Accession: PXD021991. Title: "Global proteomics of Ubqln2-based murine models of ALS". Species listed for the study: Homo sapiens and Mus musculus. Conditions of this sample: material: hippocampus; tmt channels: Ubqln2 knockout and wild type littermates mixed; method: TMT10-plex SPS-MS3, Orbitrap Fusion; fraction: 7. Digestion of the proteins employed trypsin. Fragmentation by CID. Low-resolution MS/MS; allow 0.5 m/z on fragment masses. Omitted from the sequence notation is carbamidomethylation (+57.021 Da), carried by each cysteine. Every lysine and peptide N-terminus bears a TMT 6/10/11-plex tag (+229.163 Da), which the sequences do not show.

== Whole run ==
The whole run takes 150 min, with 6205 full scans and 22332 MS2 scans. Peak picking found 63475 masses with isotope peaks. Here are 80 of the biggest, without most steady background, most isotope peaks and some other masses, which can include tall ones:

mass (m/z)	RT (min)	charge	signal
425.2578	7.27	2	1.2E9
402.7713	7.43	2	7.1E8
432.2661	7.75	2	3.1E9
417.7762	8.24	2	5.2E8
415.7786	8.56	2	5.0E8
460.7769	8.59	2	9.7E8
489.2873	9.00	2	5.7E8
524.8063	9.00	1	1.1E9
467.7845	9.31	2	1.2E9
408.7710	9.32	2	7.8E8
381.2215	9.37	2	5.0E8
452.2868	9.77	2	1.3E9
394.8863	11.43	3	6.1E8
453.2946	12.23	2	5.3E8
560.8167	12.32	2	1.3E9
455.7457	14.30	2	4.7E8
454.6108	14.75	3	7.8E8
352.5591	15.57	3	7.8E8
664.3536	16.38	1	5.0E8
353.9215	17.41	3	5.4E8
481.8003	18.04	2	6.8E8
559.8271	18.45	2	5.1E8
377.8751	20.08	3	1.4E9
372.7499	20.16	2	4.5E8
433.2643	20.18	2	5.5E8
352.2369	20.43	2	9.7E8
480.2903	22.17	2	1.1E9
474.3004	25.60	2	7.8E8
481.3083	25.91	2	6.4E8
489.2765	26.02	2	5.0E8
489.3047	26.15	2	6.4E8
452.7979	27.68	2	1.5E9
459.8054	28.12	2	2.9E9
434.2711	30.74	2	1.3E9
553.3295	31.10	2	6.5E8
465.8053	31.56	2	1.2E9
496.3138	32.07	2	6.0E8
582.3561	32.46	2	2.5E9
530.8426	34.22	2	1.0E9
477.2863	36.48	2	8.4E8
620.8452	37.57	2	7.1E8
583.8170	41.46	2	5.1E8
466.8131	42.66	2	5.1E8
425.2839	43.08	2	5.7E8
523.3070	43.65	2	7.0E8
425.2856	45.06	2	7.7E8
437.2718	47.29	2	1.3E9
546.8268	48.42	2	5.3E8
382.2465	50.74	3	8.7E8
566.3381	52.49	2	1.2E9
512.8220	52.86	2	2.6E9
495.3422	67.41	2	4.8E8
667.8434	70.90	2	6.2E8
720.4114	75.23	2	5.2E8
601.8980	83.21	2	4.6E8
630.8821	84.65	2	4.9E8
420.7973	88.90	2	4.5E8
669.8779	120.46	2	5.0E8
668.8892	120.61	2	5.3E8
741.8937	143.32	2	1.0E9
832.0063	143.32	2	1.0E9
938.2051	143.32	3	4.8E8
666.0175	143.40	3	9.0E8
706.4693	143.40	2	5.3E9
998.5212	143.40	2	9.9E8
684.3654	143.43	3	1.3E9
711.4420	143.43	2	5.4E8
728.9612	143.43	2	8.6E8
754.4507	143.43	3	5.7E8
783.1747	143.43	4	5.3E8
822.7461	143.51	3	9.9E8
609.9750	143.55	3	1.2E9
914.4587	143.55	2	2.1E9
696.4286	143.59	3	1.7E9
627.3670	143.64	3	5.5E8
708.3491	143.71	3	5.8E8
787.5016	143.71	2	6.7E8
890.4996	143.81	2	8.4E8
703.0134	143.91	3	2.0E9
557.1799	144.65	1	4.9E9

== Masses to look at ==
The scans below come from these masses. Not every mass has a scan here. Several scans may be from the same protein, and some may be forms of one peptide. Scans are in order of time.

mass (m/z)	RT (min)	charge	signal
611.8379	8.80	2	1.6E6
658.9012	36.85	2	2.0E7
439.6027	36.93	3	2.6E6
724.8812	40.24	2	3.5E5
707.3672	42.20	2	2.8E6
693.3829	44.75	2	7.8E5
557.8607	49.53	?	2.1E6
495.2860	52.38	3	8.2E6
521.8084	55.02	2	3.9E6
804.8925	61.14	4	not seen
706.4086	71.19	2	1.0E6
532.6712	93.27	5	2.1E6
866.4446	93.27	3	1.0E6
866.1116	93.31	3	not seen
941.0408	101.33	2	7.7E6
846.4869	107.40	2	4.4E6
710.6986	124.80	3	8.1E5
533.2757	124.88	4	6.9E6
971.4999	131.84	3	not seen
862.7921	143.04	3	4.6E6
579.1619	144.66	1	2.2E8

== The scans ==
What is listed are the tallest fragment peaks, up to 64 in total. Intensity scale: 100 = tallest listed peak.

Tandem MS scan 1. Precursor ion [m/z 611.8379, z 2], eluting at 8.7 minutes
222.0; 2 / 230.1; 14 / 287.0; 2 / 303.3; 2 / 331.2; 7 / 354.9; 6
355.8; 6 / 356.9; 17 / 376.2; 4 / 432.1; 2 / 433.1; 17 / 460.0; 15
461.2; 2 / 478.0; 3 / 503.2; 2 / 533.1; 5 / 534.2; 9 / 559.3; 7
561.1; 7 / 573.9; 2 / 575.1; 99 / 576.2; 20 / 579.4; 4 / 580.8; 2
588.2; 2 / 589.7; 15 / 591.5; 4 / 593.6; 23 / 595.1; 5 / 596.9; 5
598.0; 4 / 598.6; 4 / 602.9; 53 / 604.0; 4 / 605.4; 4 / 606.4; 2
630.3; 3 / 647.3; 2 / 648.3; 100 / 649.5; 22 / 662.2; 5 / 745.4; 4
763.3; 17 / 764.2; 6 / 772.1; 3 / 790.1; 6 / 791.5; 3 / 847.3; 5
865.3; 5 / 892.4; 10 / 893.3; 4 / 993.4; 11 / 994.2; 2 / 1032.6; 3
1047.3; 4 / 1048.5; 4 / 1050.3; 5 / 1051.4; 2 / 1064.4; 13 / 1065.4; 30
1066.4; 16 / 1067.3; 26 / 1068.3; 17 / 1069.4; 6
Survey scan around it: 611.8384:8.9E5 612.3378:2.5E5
Peaks accounted for: 376.2: y1 +K, 433.1: y2 +G, 561.1: y3 +Q, 648.3: y4 +S, 763.3: y5 +D, 892.4: y6 +E, 331.2: b1 +T, 460.0: b2 +E, 575.1: b3 +D, 662.2: b4 +S, 790.1: b5 +Q, 847.3: b6 +G, 630.3: y4-H2O, 745.4: y5-H2O, 772.1: b5-H2O, 432.1: a2, 602.9: parent-H2O^2, 576.2: b3 13C, 649.5: y4 13C, 764.2: y5 13C, 893.3: y6 13C
Candidates:
1. TEDSQGK - confident
Source protein: Kinase D-interacting substrate of 220 kDa (Kidins220, E9Q9B7)

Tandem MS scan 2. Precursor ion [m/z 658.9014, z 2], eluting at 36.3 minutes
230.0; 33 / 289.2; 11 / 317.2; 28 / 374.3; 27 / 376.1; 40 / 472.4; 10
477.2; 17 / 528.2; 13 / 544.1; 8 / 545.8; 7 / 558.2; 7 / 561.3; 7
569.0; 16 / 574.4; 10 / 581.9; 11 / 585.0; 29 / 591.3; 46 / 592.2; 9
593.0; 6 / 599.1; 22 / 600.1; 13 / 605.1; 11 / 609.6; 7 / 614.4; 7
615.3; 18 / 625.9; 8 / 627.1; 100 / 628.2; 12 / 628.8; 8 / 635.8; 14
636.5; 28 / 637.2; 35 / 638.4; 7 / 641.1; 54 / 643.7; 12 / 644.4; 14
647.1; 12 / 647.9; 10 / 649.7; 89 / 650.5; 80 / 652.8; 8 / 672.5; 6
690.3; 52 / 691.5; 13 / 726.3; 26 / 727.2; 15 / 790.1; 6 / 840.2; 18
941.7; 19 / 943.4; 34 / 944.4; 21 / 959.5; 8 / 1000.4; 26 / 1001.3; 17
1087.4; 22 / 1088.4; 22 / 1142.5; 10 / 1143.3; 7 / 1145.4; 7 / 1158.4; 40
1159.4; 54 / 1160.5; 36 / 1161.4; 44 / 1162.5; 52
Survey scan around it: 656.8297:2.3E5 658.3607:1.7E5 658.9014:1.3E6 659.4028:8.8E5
Peaks accounted for: 376.1: y1 +K, 477.2: y2 +T, 591.3: y3 +N, 690.3: y4 +V, 943.4: y7 +PGV, 472.4: y7^2, 1000.4: y8 +G, 317.2: b1 +S, 374.3: b2 +G, 528.2: b4 +PG, 627.1: b5 +V, 726.3: b6 +V, 840.2: b7 +N, 289.2: a1, 649.7: parent-H2O^2, 592.2: y3 13C, 628.2: b5 13C, 691.5: y4 13C, 727.2: b6 13C, 944.4: y7 13C, 1001.3: y8 13C
Candidates:
1. SGPGVVNTK - confident
Source protein: Microtubule-associated protein 1S (Map1s, Q8C052)

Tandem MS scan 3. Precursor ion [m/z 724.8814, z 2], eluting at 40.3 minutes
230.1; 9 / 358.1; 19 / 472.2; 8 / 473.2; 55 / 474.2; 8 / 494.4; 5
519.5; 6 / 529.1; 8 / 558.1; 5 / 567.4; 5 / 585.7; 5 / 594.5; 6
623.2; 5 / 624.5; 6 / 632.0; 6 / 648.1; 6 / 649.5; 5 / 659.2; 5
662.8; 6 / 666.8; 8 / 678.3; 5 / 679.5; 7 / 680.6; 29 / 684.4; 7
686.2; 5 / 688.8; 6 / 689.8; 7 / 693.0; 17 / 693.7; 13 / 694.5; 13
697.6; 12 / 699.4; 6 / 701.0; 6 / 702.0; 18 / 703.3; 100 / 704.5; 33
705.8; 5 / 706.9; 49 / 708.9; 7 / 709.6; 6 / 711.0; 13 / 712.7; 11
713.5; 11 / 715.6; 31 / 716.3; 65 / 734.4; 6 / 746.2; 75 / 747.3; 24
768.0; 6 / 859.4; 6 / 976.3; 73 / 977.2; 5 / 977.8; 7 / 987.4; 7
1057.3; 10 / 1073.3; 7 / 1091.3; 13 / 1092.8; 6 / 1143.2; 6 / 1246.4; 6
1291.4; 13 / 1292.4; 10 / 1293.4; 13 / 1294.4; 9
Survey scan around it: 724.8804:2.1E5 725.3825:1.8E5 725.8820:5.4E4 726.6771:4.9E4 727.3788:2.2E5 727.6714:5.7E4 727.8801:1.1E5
Peaks accounted for: 703.3: y6, 976.3: y9 +GTD, 1091.3: y10 +D, 358.1: b1 +Q, 473.2: b2 +D, 746.2: b5 +GTD, 859.4: b6 +L, 987.4: b7 +Q, 686.2: y6-NH3, 1073.3: y10-H2O, 1057.3: b8-NH3, 715.6: parent-H2O^2, 474.2: b2 13C, 704.5: y6 13C, 747.3: b5 13C, 977.2: y9 13C
Candidates:
1. QDGTDLQSSLR - confident
Source protein: Pericentrin (Pcnt, P48725)

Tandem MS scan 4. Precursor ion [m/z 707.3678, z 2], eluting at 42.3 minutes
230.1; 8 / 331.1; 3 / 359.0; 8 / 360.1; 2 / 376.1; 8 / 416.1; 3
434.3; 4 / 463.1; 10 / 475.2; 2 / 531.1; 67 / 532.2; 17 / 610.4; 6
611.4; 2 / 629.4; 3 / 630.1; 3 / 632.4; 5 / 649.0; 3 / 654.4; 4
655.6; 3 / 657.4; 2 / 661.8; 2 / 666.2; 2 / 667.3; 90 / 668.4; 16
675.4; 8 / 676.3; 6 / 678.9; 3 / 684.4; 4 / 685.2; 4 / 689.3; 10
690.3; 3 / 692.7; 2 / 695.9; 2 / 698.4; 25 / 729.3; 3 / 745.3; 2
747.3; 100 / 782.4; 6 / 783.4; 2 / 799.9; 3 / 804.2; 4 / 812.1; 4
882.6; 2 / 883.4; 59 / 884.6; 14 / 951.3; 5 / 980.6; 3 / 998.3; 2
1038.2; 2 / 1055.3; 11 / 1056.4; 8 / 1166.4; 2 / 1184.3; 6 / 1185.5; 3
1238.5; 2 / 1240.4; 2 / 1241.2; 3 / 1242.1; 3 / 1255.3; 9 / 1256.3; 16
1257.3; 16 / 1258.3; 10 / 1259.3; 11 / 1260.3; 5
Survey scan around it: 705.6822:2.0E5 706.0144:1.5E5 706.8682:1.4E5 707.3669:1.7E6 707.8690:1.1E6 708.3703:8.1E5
Peaks accounted for: 376.1: y1 +K, 463.1: y2 +S, 610.4: y3 +F, 667.3: y4 +G, 782.4: y5 +D, 883.4: y6 +T, 998.3: y7 +D, 1055.3: y8 +G, 359.0: b1 +E, 416.1: b2 +G, 531.1: b3 +D, 632.4: b4 +T, 747.3: b5 +D, 804.2: b6 +G, 951.3: b7 +F, 729.3: b5-H2O, 331.1: a1, 698.4: parent-H2O^2, 360.1: b1 13C, 532.2: b3 13C, 611.4: y3 13C, 668.4: y4 13C, 783.4: y5 13C, 884.6: y6 13C, 1056.4: y8 13C
Candidates:
1. EGDTDGFSK - confident
Source protein: Oligophrenin-1 (Ophn1, Q99J31)

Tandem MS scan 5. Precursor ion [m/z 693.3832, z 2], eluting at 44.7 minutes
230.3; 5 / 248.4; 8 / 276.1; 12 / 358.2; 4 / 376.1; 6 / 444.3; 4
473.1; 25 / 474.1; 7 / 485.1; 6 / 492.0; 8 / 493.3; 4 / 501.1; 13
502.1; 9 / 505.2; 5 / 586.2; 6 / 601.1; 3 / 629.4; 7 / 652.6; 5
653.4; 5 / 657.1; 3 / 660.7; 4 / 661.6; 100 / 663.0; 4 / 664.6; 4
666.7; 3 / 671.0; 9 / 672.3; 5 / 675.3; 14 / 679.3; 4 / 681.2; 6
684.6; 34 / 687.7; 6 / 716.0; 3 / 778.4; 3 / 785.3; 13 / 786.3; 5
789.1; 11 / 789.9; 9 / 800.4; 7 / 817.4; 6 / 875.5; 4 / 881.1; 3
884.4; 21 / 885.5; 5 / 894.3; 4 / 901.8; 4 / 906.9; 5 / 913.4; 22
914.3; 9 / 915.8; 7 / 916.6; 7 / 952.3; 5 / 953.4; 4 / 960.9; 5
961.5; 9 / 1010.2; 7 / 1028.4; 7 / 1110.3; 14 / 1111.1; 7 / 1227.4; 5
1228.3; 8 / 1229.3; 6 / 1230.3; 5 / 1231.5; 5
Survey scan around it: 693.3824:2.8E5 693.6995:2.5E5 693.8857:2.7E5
Peaks accounted for: 276.1: y2 +TR, 601.1: y5 +VPE, 800.4: y7 +AQ, 913.4: y8 +I, 1028.4: y9 +D, 358.2: b1 +Q, 473.1: b2 +D, 586.2: b3 +I, 657.1: b4 +A, 785.3: b5 +Q, 884.4: b6 +V, 1110.3: b8 +PE, 485.1: y4-NH3, 684.6: parent-H2O^2, 474.1: b2 13C, 786.3: b5 13C, 885.5: b6 13C, 914.3: y8 13C
Candidates:
1. QDIAQVPETR - confident
Source protein: Zinc finger protein 655 (Znf655, Q9CZP3)

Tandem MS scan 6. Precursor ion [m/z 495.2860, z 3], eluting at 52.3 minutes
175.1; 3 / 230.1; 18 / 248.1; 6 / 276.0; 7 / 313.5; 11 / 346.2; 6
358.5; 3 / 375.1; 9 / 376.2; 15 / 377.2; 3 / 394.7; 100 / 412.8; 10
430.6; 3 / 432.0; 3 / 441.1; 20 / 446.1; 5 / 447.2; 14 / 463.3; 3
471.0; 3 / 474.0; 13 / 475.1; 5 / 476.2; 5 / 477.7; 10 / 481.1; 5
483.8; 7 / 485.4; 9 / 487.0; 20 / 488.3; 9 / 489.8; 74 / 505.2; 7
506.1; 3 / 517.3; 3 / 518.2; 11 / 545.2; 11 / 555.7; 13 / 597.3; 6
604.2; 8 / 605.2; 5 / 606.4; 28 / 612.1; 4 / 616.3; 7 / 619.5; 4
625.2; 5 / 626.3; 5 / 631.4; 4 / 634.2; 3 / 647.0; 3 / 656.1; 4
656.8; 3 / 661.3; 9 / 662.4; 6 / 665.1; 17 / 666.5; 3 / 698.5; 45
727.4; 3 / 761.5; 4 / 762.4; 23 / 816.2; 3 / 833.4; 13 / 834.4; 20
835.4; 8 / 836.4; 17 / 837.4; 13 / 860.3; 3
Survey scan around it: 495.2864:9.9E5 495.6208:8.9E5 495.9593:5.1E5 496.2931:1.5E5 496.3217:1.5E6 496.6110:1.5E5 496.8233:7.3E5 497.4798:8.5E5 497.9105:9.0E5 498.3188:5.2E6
Peaks accounted for: 175.1: y1 +R, 375.1: y3 +LS, 488.3: y4 +L, 625.2: y5 +H, 441.1: y8^2 +GPT, 505.2: b3 +SST, 604.2: b4 +V, 661.3: b5 +G, 555.7: b9^2, 376.2: a2, 506.1: b3 13C
Candidates:
1. SSTVGPTHLLSR - probable
Source protein: Rab11 family-interacting protein 2 (Rab11fip2, G3XA57)

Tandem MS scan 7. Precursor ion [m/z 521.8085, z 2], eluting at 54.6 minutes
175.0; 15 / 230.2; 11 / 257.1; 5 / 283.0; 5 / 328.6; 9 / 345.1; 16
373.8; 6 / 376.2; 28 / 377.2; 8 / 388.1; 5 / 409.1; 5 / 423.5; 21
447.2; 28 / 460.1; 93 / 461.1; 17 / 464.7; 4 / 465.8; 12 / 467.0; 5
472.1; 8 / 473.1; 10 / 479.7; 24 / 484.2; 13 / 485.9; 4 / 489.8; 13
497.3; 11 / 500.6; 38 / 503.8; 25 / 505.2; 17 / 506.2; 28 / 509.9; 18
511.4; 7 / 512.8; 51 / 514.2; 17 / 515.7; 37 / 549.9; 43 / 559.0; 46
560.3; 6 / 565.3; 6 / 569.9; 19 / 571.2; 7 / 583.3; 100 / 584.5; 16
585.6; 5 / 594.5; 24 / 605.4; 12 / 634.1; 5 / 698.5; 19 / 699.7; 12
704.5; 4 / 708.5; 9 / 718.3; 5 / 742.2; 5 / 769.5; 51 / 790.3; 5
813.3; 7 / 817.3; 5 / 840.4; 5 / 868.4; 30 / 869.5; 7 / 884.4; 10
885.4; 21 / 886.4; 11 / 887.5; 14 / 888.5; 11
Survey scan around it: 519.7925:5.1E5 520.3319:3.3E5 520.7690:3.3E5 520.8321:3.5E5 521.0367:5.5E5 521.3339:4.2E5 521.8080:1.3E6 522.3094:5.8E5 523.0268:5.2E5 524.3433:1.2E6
Peaks accounted for: 175.0: y1 +R, 484.2: y4 +PLV, 583.3: y5 +V, 345.1: b1 +D, 460.1: b2 +D, 559.0: b3 +V, 769.5: b5 +PL, 868.4: b6 +V, 257.1: y2-NH3, 565.3: y5-H2O, 840.4: a6, 512.8: parent-H2O^2, 461.1: b2 13C, 869.5: b6 13C
Candidates:
1. DDVPLVR - confident
Source protein: Phosphatidylinositol 4,5-bisphosphate 5-phosphatase A (Inpp5j, P59644)

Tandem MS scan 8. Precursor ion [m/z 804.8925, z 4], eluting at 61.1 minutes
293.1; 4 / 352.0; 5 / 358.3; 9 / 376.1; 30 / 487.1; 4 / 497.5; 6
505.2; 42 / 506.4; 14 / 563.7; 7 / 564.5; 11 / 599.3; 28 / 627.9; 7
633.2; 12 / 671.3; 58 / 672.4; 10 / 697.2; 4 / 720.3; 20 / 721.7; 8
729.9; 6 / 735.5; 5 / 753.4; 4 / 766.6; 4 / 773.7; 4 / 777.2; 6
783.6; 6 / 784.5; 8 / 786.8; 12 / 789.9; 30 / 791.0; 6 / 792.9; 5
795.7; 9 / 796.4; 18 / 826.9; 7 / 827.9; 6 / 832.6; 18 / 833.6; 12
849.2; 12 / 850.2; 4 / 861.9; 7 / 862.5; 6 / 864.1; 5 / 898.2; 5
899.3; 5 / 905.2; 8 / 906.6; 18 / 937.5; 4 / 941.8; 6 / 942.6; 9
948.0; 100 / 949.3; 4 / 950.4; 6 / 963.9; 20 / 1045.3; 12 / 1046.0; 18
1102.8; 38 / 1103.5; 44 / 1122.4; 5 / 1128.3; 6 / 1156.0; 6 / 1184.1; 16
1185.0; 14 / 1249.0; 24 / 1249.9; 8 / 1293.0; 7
Peaks accounted for: 376.1: y1 +K, 505.2: y2 +E, 633.2: y3 +Q, 720.3: y4 +S, 849.2: y5 +E, 564.5: y7^2 +DY, 1046.0: y16^2, 563.7: b6^2, 599.3: b7^2 +A, 627.9: b8^2 +G, 671.3: b9^2 +S, 777.2: b11^2 +PD, 906.6: b13^2 +EE, 963.9: b14^2 +D, 1045.3: b15^2 +Y, 1103.5: b16^2 +D, 1249.0: b18^2 +YE, 487.1: y2-H2O, 697.2: b2-H2O, 784.5: a3, 358.3: b2^2 or b1, 832.6: y11^2 or b12-H2O^2, 506.4: y2 13C, 850.2: y5 13C
Candidates:
1. QKPENAAGSPDEEDYDYESQEK - confident
Source protein: Microtubule-associated protein 1B (Map1b, P14873)

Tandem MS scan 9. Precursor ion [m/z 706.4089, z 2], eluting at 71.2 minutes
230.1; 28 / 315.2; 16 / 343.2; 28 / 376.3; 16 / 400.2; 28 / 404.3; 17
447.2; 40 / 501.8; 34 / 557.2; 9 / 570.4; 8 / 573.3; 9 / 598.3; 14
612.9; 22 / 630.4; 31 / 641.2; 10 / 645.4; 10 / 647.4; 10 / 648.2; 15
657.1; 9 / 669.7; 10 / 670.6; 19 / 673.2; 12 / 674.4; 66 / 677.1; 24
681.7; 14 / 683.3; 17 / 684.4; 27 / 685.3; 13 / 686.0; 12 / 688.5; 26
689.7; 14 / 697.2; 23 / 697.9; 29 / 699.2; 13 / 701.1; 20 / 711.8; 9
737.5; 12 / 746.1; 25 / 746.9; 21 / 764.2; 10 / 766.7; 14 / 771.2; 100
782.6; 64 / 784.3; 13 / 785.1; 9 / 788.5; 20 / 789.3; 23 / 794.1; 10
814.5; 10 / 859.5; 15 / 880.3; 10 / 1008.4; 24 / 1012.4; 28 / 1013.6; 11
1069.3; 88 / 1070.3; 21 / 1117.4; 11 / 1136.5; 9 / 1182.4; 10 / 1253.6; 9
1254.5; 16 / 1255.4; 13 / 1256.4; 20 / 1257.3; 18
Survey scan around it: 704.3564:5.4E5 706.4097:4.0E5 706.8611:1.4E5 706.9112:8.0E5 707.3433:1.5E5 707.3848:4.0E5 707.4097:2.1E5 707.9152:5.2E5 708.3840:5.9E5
Peaks accounted for: 404.3: y3 +QTR, 630.4: y5 +PE, 701.1: y6 +A, 814.5: y7 +L, 1012.4: y9 +PT, 1069.3: y10 +G, 343.2: b1 +L, 400.2: b2 +G, 598.3: b4 +PT, 782.6: b6 +LA, 1008.4: b8 +PE, 1136.5: b9 +Q, 315.2: a1, 570.4: a4, 683.3: y6-H2O or a5, 1013.6: y9 13C, 1070.3: y10 13C
Candidates:
1. LGPTLAPEQTR - confident
Source protein: Inhibitory synaptic factor 1 (Insyn1, Q8CD60)

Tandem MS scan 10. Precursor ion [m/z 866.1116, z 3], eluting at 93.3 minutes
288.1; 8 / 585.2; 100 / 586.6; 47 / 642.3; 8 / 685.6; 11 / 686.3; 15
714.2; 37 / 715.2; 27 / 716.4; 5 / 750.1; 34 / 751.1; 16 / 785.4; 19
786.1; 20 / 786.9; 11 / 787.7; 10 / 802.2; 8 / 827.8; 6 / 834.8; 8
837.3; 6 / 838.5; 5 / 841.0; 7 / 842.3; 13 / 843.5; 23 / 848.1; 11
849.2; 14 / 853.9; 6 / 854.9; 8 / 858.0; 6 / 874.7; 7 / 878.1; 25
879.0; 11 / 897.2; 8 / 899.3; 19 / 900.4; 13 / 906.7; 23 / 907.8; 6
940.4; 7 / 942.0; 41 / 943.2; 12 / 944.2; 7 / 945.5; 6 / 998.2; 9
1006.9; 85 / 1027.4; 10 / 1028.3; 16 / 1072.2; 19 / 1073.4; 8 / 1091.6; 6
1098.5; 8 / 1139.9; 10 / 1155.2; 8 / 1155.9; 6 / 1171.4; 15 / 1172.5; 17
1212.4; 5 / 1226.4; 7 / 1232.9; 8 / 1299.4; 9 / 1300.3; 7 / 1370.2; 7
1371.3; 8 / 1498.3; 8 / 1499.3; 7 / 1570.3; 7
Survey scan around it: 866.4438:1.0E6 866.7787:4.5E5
Peaks accounted for: 288.1: y2 +LR, 585.2: y5 +PAE, 714.2: y6 +E, 842.3: y8 +GA, 899.3: y9 +G, 1027.4: y10 +Q, 1098.5: y11 +A, 1226.4: y13 +GA, 802.2: b6, 1171.4: b10, 1299.4: b11 +Q, 686.3: b12^2 +A, 750.1: b14^2 +GA, 849.2: b16^2 +AQ, 878.1: b17^2 +G, 906.7: b18^2 +G, 942.0: b19^2 +A, 1006.9: b20^2 +E, 1155.2: b23^2 +PAE, 785.4: b15^2 or y7, 900.4: y9 13C, 1300.3: b11 13C
Candidates:
1. LGEDSAAAQVQAGAAQGGAEPAELR - confident
Source protein: Testis-specific Y-encoded-like protein 5 (Tspyl5, Q69ZB3)

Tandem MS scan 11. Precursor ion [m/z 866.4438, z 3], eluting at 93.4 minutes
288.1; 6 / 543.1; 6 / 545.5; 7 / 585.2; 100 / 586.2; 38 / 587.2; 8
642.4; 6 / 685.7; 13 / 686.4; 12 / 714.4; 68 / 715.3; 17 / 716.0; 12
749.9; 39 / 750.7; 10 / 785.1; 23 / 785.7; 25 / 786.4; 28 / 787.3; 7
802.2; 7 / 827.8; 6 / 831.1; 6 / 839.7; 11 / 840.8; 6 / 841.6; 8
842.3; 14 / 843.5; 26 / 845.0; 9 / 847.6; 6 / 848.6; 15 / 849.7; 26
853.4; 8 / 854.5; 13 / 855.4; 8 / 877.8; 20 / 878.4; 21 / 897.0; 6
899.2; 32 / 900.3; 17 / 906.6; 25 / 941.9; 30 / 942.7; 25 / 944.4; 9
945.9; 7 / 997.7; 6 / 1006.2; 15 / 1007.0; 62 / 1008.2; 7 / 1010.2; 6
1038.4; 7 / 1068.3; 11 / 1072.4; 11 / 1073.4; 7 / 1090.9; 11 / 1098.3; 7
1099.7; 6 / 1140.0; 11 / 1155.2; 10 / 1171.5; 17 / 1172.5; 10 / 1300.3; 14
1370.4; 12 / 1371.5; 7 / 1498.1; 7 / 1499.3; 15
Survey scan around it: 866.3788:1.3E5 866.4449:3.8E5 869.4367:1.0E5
Peaks accounted for: 288.1: y2 +LR, 842.3: y8, 899.2: y9 +G, 1098.3: y11 +AQ, 802.2: b6, 944.4: b8 +AA, 1072.4: b9 +Q, 1171.5: b10 +V, 1370.4: b12 +QA, 685.7: b12^2, 749.9: b14^2 +GA, 785.7: b15^2 +A, 849.7: b16^2 +Q, 878.4: b17^2 +G, 906.6: b18^2 +G, 941.9: b19^2 +A, 1006.2: b20^2 +E, 1155.2: b23^2 +PAE, 853.4: y18-H2O^2, 997.7: b20-H2O^2, 585.2: y5 or y12^2, 714.4: y6 or b13^2, 900.3: y9 13C, 1073.4: b9 13C, 1172.5: b10 13C, 1371.5: b12 13C
Candidates:
1. LGEDSAAAQVQAGAAQGGAEPAELR picked at isotope +1 - probable
Source protein: Testis-specific Y-encoded-like protein 5 (Tspyl5, Q69ZB3)

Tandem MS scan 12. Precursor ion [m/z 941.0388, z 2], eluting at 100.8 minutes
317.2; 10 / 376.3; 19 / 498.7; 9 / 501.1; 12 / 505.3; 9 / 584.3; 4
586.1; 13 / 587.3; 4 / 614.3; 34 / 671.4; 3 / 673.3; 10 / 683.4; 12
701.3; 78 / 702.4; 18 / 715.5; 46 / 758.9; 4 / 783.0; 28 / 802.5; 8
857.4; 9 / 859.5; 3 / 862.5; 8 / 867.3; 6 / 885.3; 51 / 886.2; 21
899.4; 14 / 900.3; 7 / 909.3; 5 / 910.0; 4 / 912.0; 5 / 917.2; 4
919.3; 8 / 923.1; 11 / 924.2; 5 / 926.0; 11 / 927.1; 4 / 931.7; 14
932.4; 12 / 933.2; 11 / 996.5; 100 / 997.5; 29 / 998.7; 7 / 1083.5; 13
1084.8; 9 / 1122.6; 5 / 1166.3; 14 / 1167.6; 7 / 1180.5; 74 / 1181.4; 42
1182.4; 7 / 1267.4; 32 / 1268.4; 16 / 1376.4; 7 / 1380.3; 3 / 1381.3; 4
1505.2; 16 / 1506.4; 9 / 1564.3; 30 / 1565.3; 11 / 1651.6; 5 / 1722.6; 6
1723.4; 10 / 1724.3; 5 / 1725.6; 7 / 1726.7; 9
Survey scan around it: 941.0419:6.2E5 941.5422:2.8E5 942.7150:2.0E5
Peaks accounted for: 376.3: y1 +K, 505.3: y2 +E, 715.5: y4 +PI, 802.5: y5 +S, 899.4: y6 +P, 996.5: y7 +P, 498.7: y7^2, 1083.5: y8 +S, 1180.5: y9 +P, 1267.4: y10 +S, 783.0: y13^2 +PSL, 317.2: b1 +S, 501.1: b3 +PS, 614.3: b4 +L, 701.3: b5 +S, 885.3: b7 +PS, 1166.3: b10 +PPS, 1376.4: b12 +PI, 683.4: b5-H2O, 867.3: b7-H2O, 586.1: a4, 673.3: a5, 857.4: a7, 931.7: parent-H2O^2, 702.4: b5 13C, 886.2: b7 13C, 900.3: y6 13C, 997.5: y7 13C, 1181.4: y9 13C, 1268.4: y10 13C
Candidates:
1. SPSLSPSPPSPIEK - possible
2. SPSLSPSPPSPLEK - possible
Source protein: Microtubule-associated protein 1B (Map1b, P14873)

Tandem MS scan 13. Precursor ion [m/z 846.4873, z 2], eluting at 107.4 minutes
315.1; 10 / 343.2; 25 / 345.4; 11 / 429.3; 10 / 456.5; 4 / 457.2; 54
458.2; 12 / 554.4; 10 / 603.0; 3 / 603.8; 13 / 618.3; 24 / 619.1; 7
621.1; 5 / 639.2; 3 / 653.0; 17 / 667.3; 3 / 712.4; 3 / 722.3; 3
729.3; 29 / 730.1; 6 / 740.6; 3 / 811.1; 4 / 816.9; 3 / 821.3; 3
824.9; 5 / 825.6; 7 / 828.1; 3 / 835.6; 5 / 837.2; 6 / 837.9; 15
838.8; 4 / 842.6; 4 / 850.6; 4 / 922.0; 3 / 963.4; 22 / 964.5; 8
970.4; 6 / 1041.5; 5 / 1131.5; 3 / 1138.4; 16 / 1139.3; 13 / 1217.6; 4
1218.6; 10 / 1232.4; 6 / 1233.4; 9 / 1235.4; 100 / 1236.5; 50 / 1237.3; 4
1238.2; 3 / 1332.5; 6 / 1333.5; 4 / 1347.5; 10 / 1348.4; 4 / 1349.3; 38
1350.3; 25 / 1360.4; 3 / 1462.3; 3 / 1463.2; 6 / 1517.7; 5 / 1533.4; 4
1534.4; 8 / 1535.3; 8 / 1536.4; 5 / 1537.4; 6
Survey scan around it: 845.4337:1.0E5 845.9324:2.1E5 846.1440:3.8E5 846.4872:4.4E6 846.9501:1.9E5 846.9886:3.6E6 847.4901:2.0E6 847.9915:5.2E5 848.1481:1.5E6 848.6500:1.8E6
Peaks accounted for: 345.4: y3 +GLR, 729.3: y7, 842.6: y8 +L, 970.4: y9 +Q, 1041.5: y10 +A, 1138.4: y11 +P, 1235.4: y12 +P, 618.3: y12^2, 1349.3: y13 +N, 343.2: b1 +L, 457.2: b2 +N, 554.4: b3 +P, 722.3: b5 +PA, 850.6: b6 +Q, 963.4: b7 +L, 1131.5: b9 +PA, 1218.6: b10 +S, 1347.5: b11 +E, 1517.7: b13 +GL, 1217.6: y12-H2O, 315.1: a1, 429.3: a2, 458.2: b2 13C, 730.1: y7 13C, 964.5: b7 13C, 1139.3: y11 13C, 1236.5: y12 13C, 1348.4: b11 13C, 1350.3: y13 13C
Candidates:
1. LNPPAQLPASEGLR - confident
Source protein: Microtubule-associated protein 1S (Map1s, Q8C052)

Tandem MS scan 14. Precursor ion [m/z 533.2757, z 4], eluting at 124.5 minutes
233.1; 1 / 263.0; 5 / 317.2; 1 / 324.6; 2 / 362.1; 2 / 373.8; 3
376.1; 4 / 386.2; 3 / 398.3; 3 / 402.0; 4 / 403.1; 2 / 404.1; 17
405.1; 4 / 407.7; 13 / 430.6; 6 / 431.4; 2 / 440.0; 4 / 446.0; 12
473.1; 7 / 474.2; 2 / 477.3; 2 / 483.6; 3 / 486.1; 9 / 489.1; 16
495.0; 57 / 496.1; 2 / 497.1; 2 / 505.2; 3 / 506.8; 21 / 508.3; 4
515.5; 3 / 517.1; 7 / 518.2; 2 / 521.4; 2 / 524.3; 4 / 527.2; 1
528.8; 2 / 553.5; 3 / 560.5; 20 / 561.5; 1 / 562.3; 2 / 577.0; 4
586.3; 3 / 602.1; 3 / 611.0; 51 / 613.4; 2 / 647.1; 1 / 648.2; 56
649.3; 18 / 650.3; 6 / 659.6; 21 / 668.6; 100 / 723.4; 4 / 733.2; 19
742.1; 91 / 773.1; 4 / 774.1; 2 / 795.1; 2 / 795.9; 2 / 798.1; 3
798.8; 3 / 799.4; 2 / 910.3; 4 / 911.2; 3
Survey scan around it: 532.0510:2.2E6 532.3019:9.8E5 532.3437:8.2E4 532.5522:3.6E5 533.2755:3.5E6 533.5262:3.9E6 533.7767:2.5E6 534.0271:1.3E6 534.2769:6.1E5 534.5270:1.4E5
Peaks accounted for: 402.0: y3 +LNR, 473.1: y4 +A, 586.3: y5 +L, 723.4: y6 +H, 560.5: y9^2 +MQH, 611.0: y10^2 +T, 407.7: y10^3, 668.6: y11^2 +D, 446.0: y11^3, 742.1: y12^2 +F, 404.1: b2 +SS, 648.2: b4 +ML, 910.3: b6 +FD, 386.2: b2-H2O, 517.1: b3-H2O, 376.1: a2, 486.1: y8-NH3^2 or y8-H2O^2, 495.0: y8^2 or y12^3, 659.6: y11-H2O^2 or y11-NH3^2, 733.2: y12-H2O^2 or y12-NH3^2, 405.1: b2 13C, 474.2: y4 13C, 518.2: b3-H2O 13C, 649.3: b4 13C, 911.2: b6 13C
Candidates:
1. SSMLFDTMQHHLALNR - confident
Source protein: Microtubule-associated protein 1B (Map1b, P14873)

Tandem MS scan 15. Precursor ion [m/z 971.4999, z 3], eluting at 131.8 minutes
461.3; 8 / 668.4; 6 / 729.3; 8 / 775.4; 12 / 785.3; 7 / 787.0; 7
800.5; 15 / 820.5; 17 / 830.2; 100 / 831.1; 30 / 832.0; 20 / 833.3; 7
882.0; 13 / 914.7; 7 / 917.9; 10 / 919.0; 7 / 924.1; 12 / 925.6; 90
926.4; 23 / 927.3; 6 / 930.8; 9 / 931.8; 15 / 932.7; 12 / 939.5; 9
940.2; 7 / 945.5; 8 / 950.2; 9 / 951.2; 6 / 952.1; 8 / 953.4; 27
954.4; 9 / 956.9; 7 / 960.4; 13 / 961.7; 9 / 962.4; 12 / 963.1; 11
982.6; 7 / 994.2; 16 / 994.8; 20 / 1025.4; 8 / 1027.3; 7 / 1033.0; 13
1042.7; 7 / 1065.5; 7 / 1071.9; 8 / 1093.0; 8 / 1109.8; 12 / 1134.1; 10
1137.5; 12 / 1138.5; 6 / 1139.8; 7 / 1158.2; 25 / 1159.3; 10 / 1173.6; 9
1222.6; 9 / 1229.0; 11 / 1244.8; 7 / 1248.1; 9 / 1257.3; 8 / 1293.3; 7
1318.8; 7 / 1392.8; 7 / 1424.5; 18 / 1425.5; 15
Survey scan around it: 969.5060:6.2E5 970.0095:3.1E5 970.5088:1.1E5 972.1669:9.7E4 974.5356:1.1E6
Peaks accounted for: 461.3: y4, 830.2: y8, 994.8: y20^2, 729.3: b5, 925.6: b7 +PV, 1222.6: b10 +PSL, 940.2: y9-H2O, 1027.3: y10-H2O, 882.0: b16-H2O^2, 1033.0: b19-H2O^2, 831.1: y8 13C
Candidates:
1. TLLGDPVPSLSDPASTSSQPGSQSQAR - probable
Source protein: Arf-GAP domain and FG repeat-containing protein 2 (Agfg2, Q80WC7)

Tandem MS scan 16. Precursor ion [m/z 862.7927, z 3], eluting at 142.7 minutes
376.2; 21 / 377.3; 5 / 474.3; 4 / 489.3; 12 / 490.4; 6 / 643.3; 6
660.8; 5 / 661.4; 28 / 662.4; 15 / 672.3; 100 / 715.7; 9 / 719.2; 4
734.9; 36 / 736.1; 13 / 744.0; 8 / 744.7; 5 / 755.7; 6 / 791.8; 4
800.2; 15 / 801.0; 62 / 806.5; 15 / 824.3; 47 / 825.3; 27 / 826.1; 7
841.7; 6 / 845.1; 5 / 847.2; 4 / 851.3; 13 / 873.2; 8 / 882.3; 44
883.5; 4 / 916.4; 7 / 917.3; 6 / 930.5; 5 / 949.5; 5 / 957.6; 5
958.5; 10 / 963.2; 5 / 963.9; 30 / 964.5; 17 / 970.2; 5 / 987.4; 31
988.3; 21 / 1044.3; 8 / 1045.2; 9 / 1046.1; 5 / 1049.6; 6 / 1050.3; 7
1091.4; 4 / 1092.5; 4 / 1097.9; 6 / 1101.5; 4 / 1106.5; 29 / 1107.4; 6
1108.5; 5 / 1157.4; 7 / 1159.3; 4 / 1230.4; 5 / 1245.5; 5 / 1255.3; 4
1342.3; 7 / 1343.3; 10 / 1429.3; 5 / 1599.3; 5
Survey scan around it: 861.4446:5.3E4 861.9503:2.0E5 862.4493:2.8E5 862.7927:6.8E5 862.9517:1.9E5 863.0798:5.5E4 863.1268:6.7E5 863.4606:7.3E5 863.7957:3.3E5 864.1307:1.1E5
Peaks accounted for: 376.2: y1 +K, 489.3: y2 +L, 661.4: y4 +N[Deamidated]G, 824.3: y5 +Y, 987.4: y6 +Y, 1157.4: y8 +GL, 958.5: y15^2, 672.3: b4, 916.4: b6 +PF, 1044.3: b7 +Q, 1101.5: b8 +G, 715.7: b11^2 +QLS, 800.2: b13^2 +GL, 882.3: b14^2 +Y, 963.9: b15^2 +Y, 1049.6: b17^2 +N[Deamidated]G, 1106.5: b18^2 +L, 643.3: y4-H2O, 806.5: y5-H2O, 734.9: b12-H2O^2, 377.3: y1 13C, 662.4: y4 13C, 825.3: y5 13C, 988.3: y6 13C
Candidates:
1. EQGQPFQGQLSGLYYN[Deamidated]GLK - probable
Source protein: Neurexin-1 (Nrxn1, Q9CS84)

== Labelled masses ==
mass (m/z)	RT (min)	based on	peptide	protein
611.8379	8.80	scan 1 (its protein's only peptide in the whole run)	TEDSQGK	Kidins220 (rests on one peptide)
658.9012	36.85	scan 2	SGPGVVNTK	Map1s
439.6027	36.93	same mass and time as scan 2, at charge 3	SGPGVVNTK	Map1s
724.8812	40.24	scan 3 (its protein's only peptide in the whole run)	QDGTDLQSSLR	Pcnt (rests on one peptide)
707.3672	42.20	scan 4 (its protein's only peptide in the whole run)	EGDTDGFSK	Ophn1 (rests on one peptide)
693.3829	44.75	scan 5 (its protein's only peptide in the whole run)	QDIAQVPETR	Znf655 (rests on one peptide)
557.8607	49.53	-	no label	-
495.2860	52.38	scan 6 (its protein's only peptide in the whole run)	SSTVGPTHLLSR	Rab11fip2 (rests on one peptide)
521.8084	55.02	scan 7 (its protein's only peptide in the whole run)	DDVPLVR	Inpp5j (rests on one peptide)
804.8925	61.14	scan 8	QKPENAAGSPDEEDYDYESQEK	Map1b
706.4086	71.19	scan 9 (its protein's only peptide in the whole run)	LGPTLAPEQTR	Insyn1 (rests on one peptide)
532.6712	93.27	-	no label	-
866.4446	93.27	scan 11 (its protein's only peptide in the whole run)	LGEDSAAAQVQAGAAQGGAEPAELR picked at isotope +1	Tspyl5 (rests on one peptide)
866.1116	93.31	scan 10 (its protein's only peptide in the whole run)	LGEDSAAAQVQAGAAQGGAEPAELR	Tspyl5 (rests on one peptide)
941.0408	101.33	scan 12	SPSLSPSPPSPIEK (I or L uncertain)	Map1b
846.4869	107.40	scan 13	LNPPAQLPASEGLR	Map1s
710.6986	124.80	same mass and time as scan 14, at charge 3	SSMLFDTMQHHLALNR	Map1b
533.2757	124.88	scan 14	SSMLFDTMQHHLALNR	Map1b
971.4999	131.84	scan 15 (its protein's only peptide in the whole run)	TLLGDPVPSLSDPASTSSQPGSQSQAR	Agfg2 (rests on one peptide)
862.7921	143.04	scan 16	EQGQPFQGQLSGLYYN[Deamidated]GLK	Nrxn1
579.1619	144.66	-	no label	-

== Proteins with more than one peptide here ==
- Scans 2 and 13: 2 peptides of Microtubule-associated protein 1S (Map1s, Q8C052). These scans cover residues 188-201 and 520-528 of its 973 residues.
- Scans 8, 12 and 14: 3 peptides of Microtubule-associated protein 1B (Map1b, P14873). These scans cover residues 1251-1264, 1830-1845 and 1869-1890 of its 2464 residues.